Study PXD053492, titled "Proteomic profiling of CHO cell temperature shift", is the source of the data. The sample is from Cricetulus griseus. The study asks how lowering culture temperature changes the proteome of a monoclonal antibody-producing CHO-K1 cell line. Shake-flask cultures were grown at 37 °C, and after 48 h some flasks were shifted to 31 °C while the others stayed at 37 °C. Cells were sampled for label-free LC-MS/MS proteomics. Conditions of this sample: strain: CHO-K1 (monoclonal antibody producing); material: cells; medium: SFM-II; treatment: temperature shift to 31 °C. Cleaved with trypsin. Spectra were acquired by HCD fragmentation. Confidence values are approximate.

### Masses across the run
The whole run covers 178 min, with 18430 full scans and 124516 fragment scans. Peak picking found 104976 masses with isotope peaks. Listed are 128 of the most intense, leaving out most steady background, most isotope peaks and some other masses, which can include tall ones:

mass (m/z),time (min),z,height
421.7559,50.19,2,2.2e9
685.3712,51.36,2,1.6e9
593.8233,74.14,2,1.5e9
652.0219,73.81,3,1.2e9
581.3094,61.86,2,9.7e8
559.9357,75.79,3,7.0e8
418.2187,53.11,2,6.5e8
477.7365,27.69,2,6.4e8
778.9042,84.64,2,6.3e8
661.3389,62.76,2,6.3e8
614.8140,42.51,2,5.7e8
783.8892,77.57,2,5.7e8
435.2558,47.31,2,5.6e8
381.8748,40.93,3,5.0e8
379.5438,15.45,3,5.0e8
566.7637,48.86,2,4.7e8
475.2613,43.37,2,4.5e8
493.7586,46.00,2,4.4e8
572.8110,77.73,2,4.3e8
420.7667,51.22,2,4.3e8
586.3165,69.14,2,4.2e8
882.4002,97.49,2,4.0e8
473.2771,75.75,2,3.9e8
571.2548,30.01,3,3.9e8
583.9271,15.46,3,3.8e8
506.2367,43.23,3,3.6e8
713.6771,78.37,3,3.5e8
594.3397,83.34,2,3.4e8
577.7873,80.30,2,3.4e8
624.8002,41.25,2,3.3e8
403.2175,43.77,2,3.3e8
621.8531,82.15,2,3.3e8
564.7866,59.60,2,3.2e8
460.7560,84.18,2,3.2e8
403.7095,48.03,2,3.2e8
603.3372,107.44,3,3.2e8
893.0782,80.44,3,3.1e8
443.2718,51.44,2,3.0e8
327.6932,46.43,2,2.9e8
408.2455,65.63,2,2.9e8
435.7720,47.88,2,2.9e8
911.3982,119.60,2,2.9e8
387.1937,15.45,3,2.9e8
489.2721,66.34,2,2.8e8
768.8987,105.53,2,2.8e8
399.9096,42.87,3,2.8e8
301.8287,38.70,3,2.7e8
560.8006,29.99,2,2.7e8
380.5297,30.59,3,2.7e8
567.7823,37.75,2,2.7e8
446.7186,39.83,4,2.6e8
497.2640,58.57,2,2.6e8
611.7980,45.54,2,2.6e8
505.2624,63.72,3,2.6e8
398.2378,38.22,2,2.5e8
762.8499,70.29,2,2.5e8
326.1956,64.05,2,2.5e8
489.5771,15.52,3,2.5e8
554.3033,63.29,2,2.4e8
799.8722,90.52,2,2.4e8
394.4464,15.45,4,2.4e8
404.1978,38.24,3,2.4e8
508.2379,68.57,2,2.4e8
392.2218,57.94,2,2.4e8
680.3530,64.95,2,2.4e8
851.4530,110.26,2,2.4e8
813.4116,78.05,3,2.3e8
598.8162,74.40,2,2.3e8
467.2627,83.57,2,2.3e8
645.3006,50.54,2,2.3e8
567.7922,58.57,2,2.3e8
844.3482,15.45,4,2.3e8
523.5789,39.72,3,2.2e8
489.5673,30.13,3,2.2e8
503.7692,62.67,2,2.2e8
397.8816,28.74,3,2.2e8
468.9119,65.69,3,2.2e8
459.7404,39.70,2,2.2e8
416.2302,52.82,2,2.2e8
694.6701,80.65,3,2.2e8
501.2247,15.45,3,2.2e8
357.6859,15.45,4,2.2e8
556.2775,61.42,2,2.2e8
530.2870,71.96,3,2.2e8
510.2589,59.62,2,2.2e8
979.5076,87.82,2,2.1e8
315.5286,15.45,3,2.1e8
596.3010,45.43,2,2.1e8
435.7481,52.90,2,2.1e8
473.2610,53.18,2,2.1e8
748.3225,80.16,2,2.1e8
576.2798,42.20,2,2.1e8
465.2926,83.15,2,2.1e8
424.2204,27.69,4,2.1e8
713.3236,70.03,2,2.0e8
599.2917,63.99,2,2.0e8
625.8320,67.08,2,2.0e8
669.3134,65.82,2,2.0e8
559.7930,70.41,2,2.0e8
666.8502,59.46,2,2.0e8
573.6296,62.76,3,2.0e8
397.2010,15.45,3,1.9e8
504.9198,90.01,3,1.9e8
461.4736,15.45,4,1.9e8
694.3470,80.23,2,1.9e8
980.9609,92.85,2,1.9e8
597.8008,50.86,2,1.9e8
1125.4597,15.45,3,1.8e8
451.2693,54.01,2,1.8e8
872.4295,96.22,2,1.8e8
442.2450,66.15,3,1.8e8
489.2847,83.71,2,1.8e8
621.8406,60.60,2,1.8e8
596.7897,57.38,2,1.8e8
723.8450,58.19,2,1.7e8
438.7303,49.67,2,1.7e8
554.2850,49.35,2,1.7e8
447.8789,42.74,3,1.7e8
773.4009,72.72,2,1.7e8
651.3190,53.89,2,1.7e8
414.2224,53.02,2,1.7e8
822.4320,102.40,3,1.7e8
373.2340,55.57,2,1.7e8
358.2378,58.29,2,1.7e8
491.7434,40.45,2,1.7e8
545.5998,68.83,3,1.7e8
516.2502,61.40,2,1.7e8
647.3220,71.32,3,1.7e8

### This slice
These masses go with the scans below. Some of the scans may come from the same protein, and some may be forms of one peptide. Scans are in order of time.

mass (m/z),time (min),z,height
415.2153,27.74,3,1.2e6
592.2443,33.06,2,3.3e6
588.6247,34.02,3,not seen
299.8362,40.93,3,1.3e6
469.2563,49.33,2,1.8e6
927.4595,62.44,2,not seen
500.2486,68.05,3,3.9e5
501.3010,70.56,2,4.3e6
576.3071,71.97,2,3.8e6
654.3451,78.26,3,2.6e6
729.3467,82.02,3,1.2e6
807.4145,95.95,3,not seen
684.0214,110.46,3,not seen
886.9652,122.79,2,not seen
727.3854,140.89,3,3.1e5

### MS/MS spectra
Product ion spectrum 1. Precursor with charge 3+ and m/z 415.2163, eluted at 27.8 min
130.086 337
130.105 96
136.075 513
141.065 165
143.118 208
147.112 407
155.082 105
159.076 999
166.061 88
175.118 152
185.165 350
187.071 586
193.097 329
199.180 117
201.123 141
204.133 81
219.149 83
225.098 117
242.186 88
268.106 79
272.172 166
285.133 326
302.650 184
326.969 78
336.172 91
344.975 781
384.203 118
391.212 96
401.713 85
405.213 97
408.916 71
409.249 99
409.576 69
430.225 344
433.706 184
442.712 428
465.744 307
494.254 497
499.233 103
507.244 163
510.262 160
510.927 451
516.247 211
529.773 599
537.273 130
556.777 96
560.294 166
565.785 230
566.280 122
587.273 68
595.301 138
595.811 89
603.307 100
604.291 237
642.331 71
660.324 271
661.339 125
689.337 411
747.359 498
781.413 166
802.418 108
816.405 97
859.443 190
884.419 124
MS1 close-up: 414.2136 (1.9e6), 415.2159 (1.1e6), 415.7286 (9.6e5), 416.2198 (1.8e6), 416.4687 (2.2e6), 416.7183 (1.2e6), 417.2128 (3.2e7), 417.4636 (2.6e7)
Match: IVFHSGPTNSGK (prob. 99%)
Protein: ATP-dependent RNA helicase SUPV3L1, mitochondrial (Supv3l1, G3H6T7)
Fragment assignments: 130.086 (y1-17); 147.112 (y1); 185.165 (a2); 204.133 (y2); 384.203 (int(VFH)); 433.706 (y9-18^2+); 442.712 (y9^2+); 507.244 (y10-18^2+); 516.247 (y10^2+); 556.777 (y11-18^2+); 565.785 (y11^2+); 603.307 (y6); 660.324 (y7); 747.359 (y8); 884.419 (y9)

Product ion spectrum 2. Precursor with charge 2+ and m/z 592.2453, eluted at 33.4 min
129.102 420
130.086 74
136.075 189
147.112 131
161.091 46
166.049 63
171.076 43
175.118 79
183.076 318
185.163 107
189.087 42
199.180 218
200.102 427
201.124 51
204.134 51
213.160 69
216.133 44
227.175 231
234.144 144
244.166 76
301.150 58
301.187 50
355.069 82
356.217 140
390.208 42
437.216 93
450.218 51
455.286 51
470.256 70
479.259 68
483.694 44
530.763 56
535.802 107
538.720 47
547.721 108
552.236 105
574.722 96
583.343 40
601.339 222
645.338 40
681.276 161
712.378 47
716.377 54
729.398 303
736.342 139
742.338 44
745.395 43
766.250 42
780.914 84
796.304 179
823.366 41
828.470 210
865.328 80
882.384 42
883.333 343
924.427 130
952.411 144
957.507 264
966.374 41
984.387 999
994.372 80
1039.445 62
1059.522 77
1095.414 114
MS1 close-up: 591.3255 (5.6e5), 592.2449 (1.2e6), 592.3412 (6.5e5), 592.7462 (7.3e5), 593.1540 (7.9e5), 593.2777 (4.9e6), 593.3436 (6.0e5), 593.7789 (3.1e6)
Match: AQTSDEDRDF (prob. 99%)
Protein: SRA stem-loop-interacting RNA-binding protein, mitochondrial isoform X1 (Slirp, A0A9J7JPW5)
Fragment assignments: 183.076 (b2-17); 200.102 (b2); 301.150 (b3); 437.216 (y3); 483.694 (y8-18^2+); 547.721 (y9-18^2+); 552.236 (y4); 681.276 (y5); 796.304 (y6); 865.328 (y7-18); 883.333 (y7); 966.374 (y8-18); 984.387 (y8); 1095.414 (y9-17)
Probably co-isolated: LLEVQGSRPGK [z=2] - 147.112 (y1); 204.134 (y2); 227.175 (b2); 301.187 (y3); 356.217 (b3); 455.286 (b4); 583.343 (b5); 601.339 (y6); 729.398 (y7); 828.470 (y8); 957.507 (y9)

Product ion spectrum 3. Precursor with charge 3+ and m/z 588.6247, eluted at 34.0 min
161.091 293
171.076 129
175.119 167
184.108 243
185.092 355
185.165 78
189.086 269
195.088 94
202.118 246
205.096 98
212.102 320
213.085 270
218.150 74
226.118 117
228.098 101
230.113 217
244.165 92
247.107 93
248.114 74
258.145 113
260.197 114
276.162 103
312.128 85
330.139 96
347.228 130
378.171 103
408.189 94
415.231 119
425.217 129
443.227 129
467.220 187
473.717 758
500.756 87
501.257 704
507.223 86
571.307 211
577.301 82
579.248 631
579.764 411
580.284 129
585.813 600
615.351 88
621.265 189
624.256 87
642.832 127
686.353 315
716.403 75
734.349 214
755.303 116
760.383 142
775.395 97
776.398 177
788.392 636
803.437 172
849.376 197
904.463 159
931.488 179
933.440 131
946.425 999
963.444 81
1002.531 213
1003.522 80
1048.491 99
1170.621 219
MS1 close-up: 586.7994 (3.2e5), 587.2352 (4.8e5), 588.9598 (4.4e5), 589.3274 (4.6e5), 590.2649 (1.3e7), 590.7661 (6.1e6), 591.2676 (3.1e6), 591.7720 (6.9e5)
Match: STGFSNPAAQSTSQRPK (prob. 99%)
Protein: Costars family protein ABRACL (I79_001970, G3GW53)
Fragment assignments: 161.091 (a2); 171.076 (b2-18); 189.086 (b2); 228.098 (b3-18); 244.165 (y2); 577.301 (y11-17^2+); 585.813 (y11^2+); 615.351 (y5); 642.832 (y12^2+); 686.353 (y13^2+); 716.403 (y6); 788.392 (y15^2+); 803.437 (y7); 931.488 (y8); 1002.531 (y9); 1170.621 (y11)

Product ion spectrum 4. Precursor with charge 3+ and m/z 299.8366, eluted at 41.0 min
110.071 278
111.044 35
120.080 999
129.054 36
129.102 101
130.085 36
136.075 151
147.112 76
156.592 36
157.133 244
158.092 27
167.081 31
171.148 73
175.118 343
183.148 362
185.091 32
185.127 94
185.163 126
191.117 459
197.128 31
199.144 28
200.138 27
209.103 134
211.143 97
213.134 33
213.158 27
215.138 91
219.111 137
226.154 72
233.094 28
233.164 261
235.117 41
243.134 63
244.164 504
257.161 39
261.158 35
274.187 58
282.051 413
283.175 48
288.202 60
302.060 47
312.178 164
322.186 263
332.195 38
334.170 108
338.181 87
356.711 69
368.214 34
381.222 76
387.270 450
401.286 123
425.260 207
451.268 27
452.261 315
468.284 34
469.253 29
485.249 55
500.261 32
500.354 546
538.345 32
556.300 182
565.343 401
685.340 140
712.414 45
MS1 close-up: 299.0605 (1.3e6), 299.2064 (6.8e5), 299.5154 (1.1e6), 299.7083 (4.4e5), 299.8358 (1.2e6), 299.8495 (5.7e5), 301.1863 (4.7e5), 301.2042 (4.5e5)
Match: VIEMLHR (prob. 99%)
Protein: Neuronal acetylcholine receptor subunit alpha-10 (H671_3g8573, A0A061IG84)
Fragment assignments: 110.071 (immonium H); 156.592 (y2^2+); 158.092 (y1-17); 175.118 (y1); 185.163 (a2); 213.134 (y3^2+); 213.158 (b2); 312.178 (y2); 334.170 (y5-18^2+); 425.260 (y3); 556.300 (y4); 685.340 (y5)
Probably co-isolated: LAFIAHPK [z=3] - 147.112 (y1); 185.127 (b2); 244.164 (y2); 332.195 (b3); 381.222 (y3); 452.261 (y4); 565.343 (y5); 712.414 (y6)

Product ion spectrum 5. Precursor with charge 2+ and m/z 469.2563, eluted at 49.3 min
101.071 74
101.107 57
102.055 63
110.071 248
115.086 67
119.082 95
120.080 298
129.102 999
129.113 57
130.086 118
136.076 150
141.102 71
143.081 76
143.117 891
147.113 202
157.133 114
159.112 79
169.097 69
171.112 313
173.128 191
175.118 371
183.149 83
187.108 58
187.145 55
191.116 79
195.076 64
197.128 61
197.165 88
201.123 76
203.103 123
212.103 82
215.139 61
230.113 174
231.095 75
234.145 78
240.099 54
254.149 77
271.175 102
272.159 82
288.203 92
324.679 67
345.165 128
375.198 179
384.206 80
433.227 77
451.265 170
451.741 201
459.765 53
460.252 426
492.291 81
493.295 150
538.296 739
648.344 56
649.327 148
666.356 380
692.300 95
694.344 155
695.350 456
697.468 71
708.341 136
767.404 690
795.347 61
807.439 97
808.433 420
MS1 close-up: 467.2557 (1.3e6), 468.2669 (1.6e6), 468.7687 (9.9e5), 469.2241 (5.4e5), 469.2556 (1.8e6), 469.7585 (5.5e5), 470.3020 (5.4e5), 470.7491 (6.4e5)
Match: GLTQSYLR (prob. 99%)
Protein: Neuronal acetylcholine receptor subunit alpha-10 (H671_3g8573, A0A061IG84)
Fragment assignments: 101.071 (immonium Q); 129.113 (immonium R); 136.076 (immonium Y); 143.117 (a2); 171.112 (b2); 175.118 (y1); 187.145 (int(LT-28)); 197.128 (int(LT-18)); 212.103 (int(TQ-18)); 215.139 (int(LT)); 230.113 (int(TQ)); 254.149 (b3-18); 271.175 (y2-17); 272.159 (b3); 288.203 (y2); 324.679 (y5-18^2+); 375.198 (y6-18^2+); 384.206 (y6^2+); 451.265 (y3); 460.252 (precursor-18^2+); 538.296 (y4); 648.344 (y5-18); 649.327 (y5-17); 666.356 (y5); 767.404 (y6)

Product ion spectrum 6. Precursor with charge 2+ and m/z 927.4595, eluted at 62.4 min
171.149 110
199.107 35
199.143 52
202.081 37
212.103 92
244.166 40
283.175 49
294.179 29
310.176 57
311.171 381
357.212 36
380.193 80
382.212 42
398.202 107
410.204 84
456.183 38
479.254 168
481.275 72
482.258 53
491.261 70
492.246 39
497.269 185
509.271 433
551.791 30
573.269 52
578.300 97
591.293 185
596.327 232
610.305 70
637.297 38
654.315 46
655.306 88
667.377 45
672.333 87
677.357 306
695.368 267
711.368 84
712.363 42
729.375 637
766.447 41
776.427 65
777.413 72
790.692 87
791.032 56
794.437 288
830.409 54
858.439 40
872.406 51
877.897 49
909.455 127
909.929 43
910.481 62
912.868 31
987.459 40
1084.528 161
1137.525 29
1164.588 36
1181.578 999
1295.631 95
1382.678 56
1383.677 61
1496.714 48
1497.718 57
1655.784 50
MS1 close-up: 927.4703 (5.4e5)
Match: VVGTNSNPPEFTQTAYK as its M+1 isotope (prob. 99%)
Protein: FAT atypical cadherin 1 (Fat1, A0A8C2MWG9)
Fragment assignments: 171.149 (a2); 199.143 (b2); 310.176 (y2); 357.212 (b4); 482.258 (y4); 591.293 (y10^2+); 654.315 (b7-18); 655.306 (b7-17); 672.333 (b7); 711.368 (y6); 858.439 (y7); 987.459 (y8); 1084.528 (y9); 1181.578 (y10); 1295.631 (y11); 1382.678 (y12); 1383.677 (y12 isotope); 1496.714 (y13); 1497.718 (y13 isotope)

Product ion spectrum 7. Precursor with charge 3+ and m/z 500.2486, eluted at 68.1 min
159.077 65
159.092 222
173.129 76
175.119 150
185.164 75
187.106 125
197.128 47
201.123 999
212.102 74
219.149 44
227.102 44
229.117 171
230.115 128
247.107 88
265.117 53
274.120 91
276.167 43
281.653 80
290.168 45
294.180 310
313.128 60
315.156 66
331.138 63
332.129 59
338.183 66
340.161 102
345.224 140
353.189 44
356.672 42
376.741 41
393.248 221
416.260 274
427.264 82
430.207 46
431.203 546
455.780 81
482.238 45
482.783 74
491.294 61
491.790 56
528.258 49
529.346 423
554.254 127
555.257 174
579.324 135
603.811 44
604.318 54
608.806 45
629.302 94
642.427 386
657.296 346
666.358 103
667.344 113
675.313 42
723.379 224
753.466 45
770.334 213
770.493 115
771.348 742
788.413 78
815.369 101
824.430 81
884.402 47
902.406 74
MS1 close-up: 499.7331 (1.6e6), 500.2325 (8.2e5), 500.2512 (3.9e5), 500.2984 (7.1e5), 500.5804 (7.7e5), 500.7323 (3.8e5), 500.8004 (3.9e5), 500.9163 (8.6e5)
Match: EYRPETGSWVFK (prob. 99%)
Protein: Neuronal acetylcholine receptor subunit alpha-10 (H671_3g8573, A0A061IG84)
Fragment assignments: 159.092 (immonium W); 197.128 (y3^2+); 265.117 (a2); 276.167 (y2-18); 281.653 (y4-17^2+); 290.168 (y4^2+); 294.180 (y2); 313.128 (int(GSW-18)); 331.138 (int(GSW)); 353.189 (y6-18^2+); 393.248 (y3); 430.207 (int(GSWV)); 431.203 (b3-18); 528.258 (b4-18); 579.324 (y4); 603.811 (y10^2+); 604.318 (y10^2+ isotope); 657.296 (b5-18); 666.358 (y5); 675.313 (b5); 723.379 (y6); 815.369 (b7-18); 824.430 (y7); 902.406 (b8-18)

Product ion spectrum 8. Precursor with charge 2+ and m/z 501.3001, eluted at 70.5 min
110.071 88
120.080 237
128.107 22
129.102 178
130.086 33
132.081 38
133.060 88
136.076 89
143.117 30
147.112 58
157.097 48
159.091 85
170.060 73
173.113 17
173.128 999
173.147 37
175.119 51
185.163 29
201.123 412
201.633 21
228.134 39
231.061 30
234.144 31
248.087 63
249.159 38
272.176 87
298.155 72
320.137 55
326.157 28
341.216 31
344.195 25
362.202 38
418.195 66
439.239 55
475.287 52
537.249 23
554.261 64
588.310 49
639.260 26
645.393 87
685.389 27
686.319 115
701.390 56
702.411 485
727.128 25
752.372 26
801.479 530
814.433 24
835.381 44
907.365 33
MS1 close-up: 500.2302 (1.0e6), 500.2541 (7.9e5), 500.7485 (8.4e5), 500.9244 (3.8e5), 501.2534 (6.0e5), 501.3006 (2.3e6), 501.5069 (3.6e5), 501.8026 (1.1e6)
Match: SIVGGLLQSK (prob. 99%)
Protein: Neuronal acetylcholine receptor subunit alpha-10 (H671_3g8573, A0A061IG84)
Fragment assignments: 129.102 (y1-18); 130.086 (y1-17); 147.112 (y1); 157.097 (int(VG)); 173.128 (a2); 201.123 (b2); 228.134 (int(GGL)); 234.144 (y2); 341.216 (int(GGLL)); 344.195 (y3-18); 362.202 (y3); 475.287 (y4); 645.393 (y6); 685.389 (y7-17); 702.411 (y7); 801.479 (y8)

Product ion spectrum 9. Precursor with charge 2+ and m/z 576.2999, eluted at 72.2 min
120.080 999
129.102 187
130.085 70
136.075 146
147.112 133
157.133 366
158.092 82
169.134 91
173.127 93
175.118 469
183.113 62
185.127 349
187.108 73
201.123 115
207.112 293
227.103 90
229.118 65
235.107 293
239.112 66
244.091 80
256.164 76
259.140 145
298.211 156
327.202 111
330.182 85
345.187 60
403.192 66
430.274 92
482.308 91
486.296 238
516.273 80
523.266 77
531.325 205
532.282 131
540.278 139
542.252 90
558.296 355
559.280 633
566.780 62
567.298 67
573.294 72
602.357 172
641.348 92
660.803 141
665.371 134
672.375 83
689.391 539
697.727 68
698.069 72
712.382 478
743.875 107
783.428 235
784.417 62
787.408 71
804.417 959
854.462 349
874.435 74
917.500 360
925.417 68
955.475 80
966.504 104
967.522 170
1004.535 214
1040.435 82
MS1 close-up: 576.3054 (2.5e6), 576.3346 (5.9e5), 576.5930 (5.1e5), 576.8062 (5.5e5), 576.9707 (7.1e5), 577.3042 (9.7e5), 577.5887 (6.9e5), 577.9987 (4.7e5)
Match: FSIDSATGVVR (prob. 90%)
Protein: FAT atypical cadherin 1 (Fat1, A0A8C2MWG9)
Fragment assignments: 120.080 (immonium F); 158.092 (y1-17); 173.127 (int(SI-28)); 175.118 (y1); 183.113 (int(SI-18)); 201.123 (int(SI)); 207.112 (a2); 229.118 (int(ID)); 235.107 (b2); 256.164 (int(GVV)); 330.182 (b3-18); 430.274 (y4); 531.325 (y5); 567.298 (precursor-18^2+); 602.357 (y6); 689.391 (y7); 804.417 (y8); 917.500 (y9); 1004.535 (y10)

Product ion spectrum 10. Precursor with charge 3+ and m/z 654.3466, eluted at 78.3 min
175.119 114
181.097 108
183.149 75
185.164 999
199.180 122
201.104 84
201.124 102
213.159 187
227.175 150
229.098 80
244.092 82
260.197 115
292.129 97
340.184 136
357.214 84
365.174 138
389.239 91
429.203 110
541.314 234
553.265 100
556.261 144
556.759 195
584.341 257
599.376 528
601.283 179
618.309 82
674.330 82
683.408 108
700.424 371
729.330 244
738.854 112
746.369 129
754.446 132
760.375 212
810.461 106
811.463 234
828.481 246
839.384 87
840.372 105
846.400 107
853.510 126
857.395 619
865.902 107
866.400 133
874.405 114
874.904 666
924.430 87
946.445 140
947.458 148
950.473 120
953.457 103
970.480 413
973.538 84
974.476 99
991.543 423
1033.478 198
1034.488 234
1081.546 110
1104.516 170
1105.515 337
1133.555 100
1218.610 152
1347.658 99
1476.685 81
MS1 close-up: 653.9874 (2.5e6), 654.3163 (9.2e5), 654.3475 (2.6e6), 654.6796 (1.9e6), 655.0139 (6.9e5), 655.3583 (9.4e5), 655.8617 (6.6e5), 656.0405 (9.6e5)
Match: KLDEDQQLYQTPLELK (prob. 99%)
Protein: Neuronal acetylcholine receptor subunit alpha-10 (H671_3g8573, A0A061IG84)
Fragment assignments: 260.197 (y2); 340.184 (b3-17); 357.214 (b3); 365.174 (b6^2+); 389.239 (y3); 429.203 (b7^2+); 599.376 (y5); 601.283 (b5); 700.424 (y6); 811.463 (y7-17); 828.481 (y7); 839.384 (b7-18); 840.372 (b7-17); 857.395 (b7); 953.457 (b8-17); 970.480 (b8); 973.538 (y8-18); 991.543 (y8); 1133.555 (b9)

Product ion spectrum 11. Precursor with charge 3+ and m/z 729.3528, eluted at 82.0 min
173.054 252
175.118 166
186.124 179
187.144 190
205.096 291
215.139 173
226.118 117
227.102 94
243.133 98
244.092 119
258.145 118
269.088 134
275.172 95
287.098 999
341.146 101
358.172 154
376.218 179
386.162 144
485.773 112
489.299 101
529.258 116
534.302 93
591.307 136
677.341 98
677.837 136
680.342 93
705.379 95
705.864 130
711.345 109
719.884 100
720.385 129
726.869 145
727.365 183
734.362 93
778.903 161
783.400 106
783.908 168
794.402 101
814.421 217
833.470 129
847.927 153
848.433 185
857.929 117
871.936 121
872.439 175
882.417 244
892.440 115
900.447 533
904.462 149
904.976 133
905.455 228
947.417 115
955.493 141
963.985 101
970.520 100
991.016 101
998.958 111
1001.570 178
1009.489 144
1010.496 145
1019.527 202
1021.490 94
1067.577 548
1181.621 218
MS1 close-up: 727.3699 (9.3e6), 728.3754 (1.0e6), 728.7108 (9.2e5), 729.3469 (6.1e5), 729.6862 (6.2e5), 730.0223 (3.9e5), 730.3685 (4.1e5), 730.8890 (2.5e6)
Match: DGNVGDAFDINPHSGSIITQK as its M+1 isotope (prob. 99%)
Protein: FAT atypical cadherin 1 (Fat1, A0A8C2MWG9)
Fragment assignments: 173.054 (b2); 187.144 (int(IT-28)); 215.139 (int(IT)); 244.092 (int(GDA)); 258.145 (y2-17); 269.088 (b3-18); 275.172 (y2); 287.098 (b3); 358.172 (a4); 376.218 (y3); 386.162 (b4); 485.773 (y9^2+); 489.299 (y4); 534.302 (y10^2+); 591.307 (y11^2+); 705.379 (y13^2+); 778.903 (y14^2+); 814.421 (y15^2+); 833.470 (y8); 871.936 (y16^2+); 872.439 (y16^2+ isotope); 900.447 (y17^2+); 947.417 (b19-17^2+); 970.520 (y9); 1067.577 (y10); 1181.621 (y11)

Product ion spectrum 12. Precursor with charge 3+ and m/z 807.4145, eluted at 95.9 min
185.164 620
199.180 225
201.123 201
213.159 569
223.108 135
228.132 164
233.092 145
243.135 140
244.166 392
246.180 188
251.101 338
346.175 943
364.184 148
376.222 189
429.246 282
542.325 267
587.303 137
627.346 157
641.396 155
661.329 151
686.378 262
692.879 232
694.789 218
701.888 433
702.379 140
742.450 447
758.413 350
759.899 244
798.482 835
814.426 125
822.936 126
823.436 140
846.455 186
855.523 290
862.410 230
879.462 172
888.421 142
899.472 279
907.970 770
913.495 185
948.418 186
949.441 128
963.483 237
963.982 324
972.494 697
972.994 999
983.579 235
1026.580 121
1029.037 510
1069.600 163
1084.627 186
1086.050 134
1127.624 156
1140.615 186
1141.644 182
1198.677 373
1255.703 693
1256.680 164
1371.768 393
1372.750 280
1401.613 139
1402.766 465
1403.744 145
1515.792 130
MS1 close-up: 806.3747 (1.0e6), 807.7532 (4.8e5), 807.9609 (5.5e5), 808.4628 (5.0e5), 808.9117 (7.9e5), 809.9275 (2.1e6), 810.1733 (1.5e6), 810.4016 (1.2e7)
Match: YSIIEGNQGSPFTIDPIRGEVK (prob. 99%)
Protein: FAT atypical cadherin 1 (Fat1, A0A8C2MWG9)
Fragment assignments: 201.123 (int(SI)); 223.108 (a2); 233.092 (b2-18); 243.135 (int(IE)); 246.180 (y2); 251.101 (b2); 346.175 (b3-18); 364.184 (b3); 686.378 (y12^2+); 758.413 (y14^2+); 798.482 (y7); 879.462 (y16^2+); 888.421 (b8-17); 899.472 (y17-17^2+); 907.970 (y17^2+); 913.495 (y8); 963.483 (y18-18^2+); 963.982 (y18-17^2+); 972.494 (y18^2+); 972.994 (y18^2+ isotope); 1026.580 (y9); 1029.037 (y19^2+); 1127.624 (y10); 1256.680 (y11-18); 1371.768 (y12); 1515.792 (y14)

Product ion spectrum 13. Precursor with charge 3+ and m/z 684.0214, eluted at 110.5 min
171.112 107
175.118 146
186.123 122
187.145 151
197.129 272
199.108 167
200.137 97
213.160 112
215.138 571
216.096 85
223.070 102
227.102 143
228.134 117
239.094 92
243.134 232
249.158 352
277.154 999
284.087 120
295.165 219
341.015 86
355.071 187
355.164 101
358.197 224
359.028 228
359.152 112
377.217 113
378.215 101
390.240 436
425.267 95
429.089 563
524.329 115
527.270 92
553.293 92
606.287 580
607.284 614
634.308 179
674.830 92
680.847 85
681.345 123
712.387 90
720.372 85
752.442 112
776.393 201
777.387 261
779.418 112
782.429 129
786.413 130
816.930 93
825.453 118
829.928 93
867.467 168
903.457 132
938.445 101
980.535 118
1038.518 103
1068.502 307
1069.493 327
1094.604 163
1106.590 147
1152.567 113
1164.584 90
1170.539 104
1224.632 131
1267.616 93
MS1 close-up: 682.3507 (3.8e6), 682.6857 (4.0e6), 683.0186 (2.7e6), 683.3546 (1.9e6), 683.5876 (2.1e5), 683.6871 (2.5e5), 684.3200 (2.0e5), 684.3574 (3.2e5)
Match: EGDVNLTNLNLDDIVHIR (prob. 90%)
Protein: Neuronal acetylcholine receptor subunit alpha-10 (H671_3g8573, A0A061IG84)
Fragment assignments: 175.118 (y1); 284.087 (b3-18); 425.267 (y3); 524.329 (y4); 752.442 (y6); 816.930 (y14-17^2+); 825.453 (y14^2+); 867.467 (y7); 938.445 (b9-18); 1094.604 (y9)

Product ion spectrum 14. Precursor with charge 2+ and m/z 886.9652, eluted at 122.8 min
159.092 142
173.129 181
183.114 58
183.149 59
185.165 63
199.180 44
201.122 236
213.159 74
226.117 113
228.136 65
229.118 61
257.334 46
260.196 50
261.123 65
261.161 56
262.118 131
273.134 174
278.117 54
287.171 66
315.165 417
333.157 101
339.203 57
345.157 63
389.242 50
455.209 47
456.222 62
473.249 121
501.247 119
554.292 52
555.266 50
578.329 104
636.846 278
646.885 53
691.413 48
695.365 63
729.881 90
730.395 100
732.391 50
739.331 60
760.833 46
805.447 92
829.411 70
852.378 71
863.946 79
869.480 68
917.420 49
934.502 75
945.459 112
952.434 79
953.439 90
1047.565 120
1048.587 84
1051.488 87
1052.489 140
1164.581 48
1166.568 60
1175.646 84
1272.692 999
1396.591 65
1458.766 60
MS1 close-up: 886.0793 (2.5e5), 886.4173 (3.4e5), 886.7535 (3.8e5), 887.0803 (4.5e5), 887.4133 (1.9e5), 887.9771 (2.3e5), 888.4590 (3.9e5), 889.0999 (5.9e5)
Match: SLNWPQLENIGNFIK (prob. 99%)
Protein: Calponin (Cnn3, A0A3L7IED2)
Fragment assignments: 159.092 (immonium W); 173.129 (a2); 183.114 (b2-18); 201.122 (b2); 226.117 (int(PQ)); 228.136 (int(LN)); 260.196 (y2); 261.161 (int(FI)); 262.118 (int(NF)); 287.171 (a3); 315.165 (b3); 339.203 (int(PQL)); 473.249 (a4); 501.247 (b4); 578.329 (y5); 636.846 (y11^2+); 691.413 (y6); 695.365 (int(PQLENI)); 729.881 (y12^2+); 805.447 (y7); 934.502 (y8); 1047.565 (y9); 1175.646 (y10); 1272.692 (y11); 1458.766 (y12)

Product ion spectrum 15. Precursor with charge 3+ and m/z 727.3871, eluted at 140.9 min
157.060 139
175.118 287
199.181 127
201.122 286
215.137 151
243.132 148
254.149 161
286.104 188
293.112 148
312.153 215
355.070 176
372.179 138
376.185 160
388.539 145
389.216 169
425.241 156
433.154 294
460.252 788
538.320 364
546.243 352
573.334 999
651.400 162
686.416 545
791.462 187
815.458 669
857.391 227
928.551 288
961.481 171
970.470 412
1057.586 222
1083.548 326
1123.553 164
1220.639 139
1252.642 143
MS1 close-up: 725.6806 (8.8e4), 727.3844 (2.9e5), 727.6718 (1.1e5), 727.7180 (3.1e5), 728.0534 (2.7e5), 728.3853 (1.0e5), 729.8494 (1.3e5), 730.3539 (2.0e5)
Match: LDFLETQLYELEILAVDR (prob. 99%)
Protein: FAT atypical cadherin 1 (Fat1, A0A8C2MWG9)
Fragment assignments: 175.118 (y1); 201.122 (a2); 215.137 (int(LE-28)); 243.132 (int(LE)); 293.112 (int(YE)); 376.185 (b3); 389.216 (y3); 460.252 (y4); 573.334 (y5); 686.416 (y6); 815.458 (y7); 928.551 (y8); 1057.586 (y9); 1123.553 (b9); 1220.639 (y10)

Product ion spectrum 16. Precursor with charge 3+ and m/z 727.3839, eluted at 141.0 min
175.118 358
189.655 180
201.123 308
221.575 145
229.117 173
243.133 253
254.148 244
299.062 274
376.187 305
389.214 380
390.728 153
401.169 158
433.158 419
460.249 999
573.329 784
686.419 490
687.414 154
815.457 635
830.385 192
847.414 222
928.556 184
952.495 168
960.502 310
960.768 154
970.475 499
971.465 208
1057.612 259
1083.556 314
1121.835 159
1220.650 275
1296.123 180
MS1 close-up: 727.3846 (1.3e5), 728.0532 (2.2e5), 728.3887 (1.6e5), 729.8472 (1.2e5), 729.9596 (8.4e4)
Same precursor as scan 15 and at about the same time. Shared peaks include that scan's y1, y3, y4, y5, y6, y7, y8 and y10.
Match: LDFLETQLYELEILAVDR (prob. 99%)
Protein: FAT atypical cadherin 1 (Fat1, A0A8C2MWG9)
Fragment assignments: 175.118 (y1); 201.123 (a2); 229.117 (b2); 243.133 (int(LE)); 376.187 (b3); 389.214 (y3); 460.249 (y4); 573.329 (y5); 686.419 (y6); 815.457 (y7); 830.385 (b7-17); 847.414 (b7); 928.556 (y8); 960.502 (b8); 1220.650 (y10)

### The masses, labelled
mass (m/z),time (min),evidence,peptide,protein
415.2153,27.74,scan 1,IVFHSGPTNSGK,Supv3l1
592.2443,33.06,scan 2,AQTSDEDRDF,Slirp
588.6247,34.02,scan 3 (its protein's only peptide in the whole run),STGFSNPAAQSTSQRPK,Costars family protein ABRACL (G3GW53) (rests on one peptide)
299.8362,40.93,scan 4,VIEMLHR,Neuronal acetylcholine receptor subunit alpha-10 (A0A061IG84)
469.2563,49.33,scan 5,GLTQSYLR,Neuronal acetylcholine receptor subunit alpha-10 (A0A061IG84)
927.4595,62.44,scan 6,VVGTNSNPPEFTQTAYK as its M+1 isotope,Fat1
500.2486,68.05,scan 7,EYRPETGSWVFK,Neuronal acetylcholine receptor subunit alpha-10 (A0A061IG84)
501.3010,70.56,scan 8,SIVGGLLQSK,Neuronal acetylcholine receptor subunit alpha-10 (A0A061IG84)
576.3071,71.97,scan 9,FSIDSATGVVR,Fat1
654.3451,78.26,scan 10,KLDEDQQLYQTPLELK,Neuronal acetylcholine receptor subunit alpha-10 (A0A061IG84)
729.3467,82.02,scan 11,DGNVGDAFDINPHSGSIITQK as its M+1 isotope,Fat1
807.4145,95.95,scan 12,YSIIEGNQGSPFTIDPIRGEVK,Fat1
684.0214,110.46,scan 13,EGDVNLTNLNLDDIVHIR,Neuronal acetylcholine receptor subunit alpha-10 (A0A061IG84)
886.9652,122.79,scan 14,SLNWPQLENIGNFIK,Cnn3
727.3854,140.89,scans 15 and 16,LDFLETQLYELEILAVDR,Fat1

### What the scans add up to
- Scans 4, 5, 7, 8, 10 and 13: 6 peptides of Neuronal acetylcholine receptor subunit alpha-10 (H671_3g8573, A0A061IG84). These scans cover residues 778-795, 865-876, 987-996, 1151-1166, 1643-1649 and 1747-1754 of its 2236 residues.
- Scans 6, 9, 11, 12, 15 and 16: 5 peptides of FAT atypical cadherin 1 (Fat1, A0A8C2MWG9). These scans cover residues 211-228, 454-470, 869-879, 1704-1724 and 3373-3394 of its 4601 residues.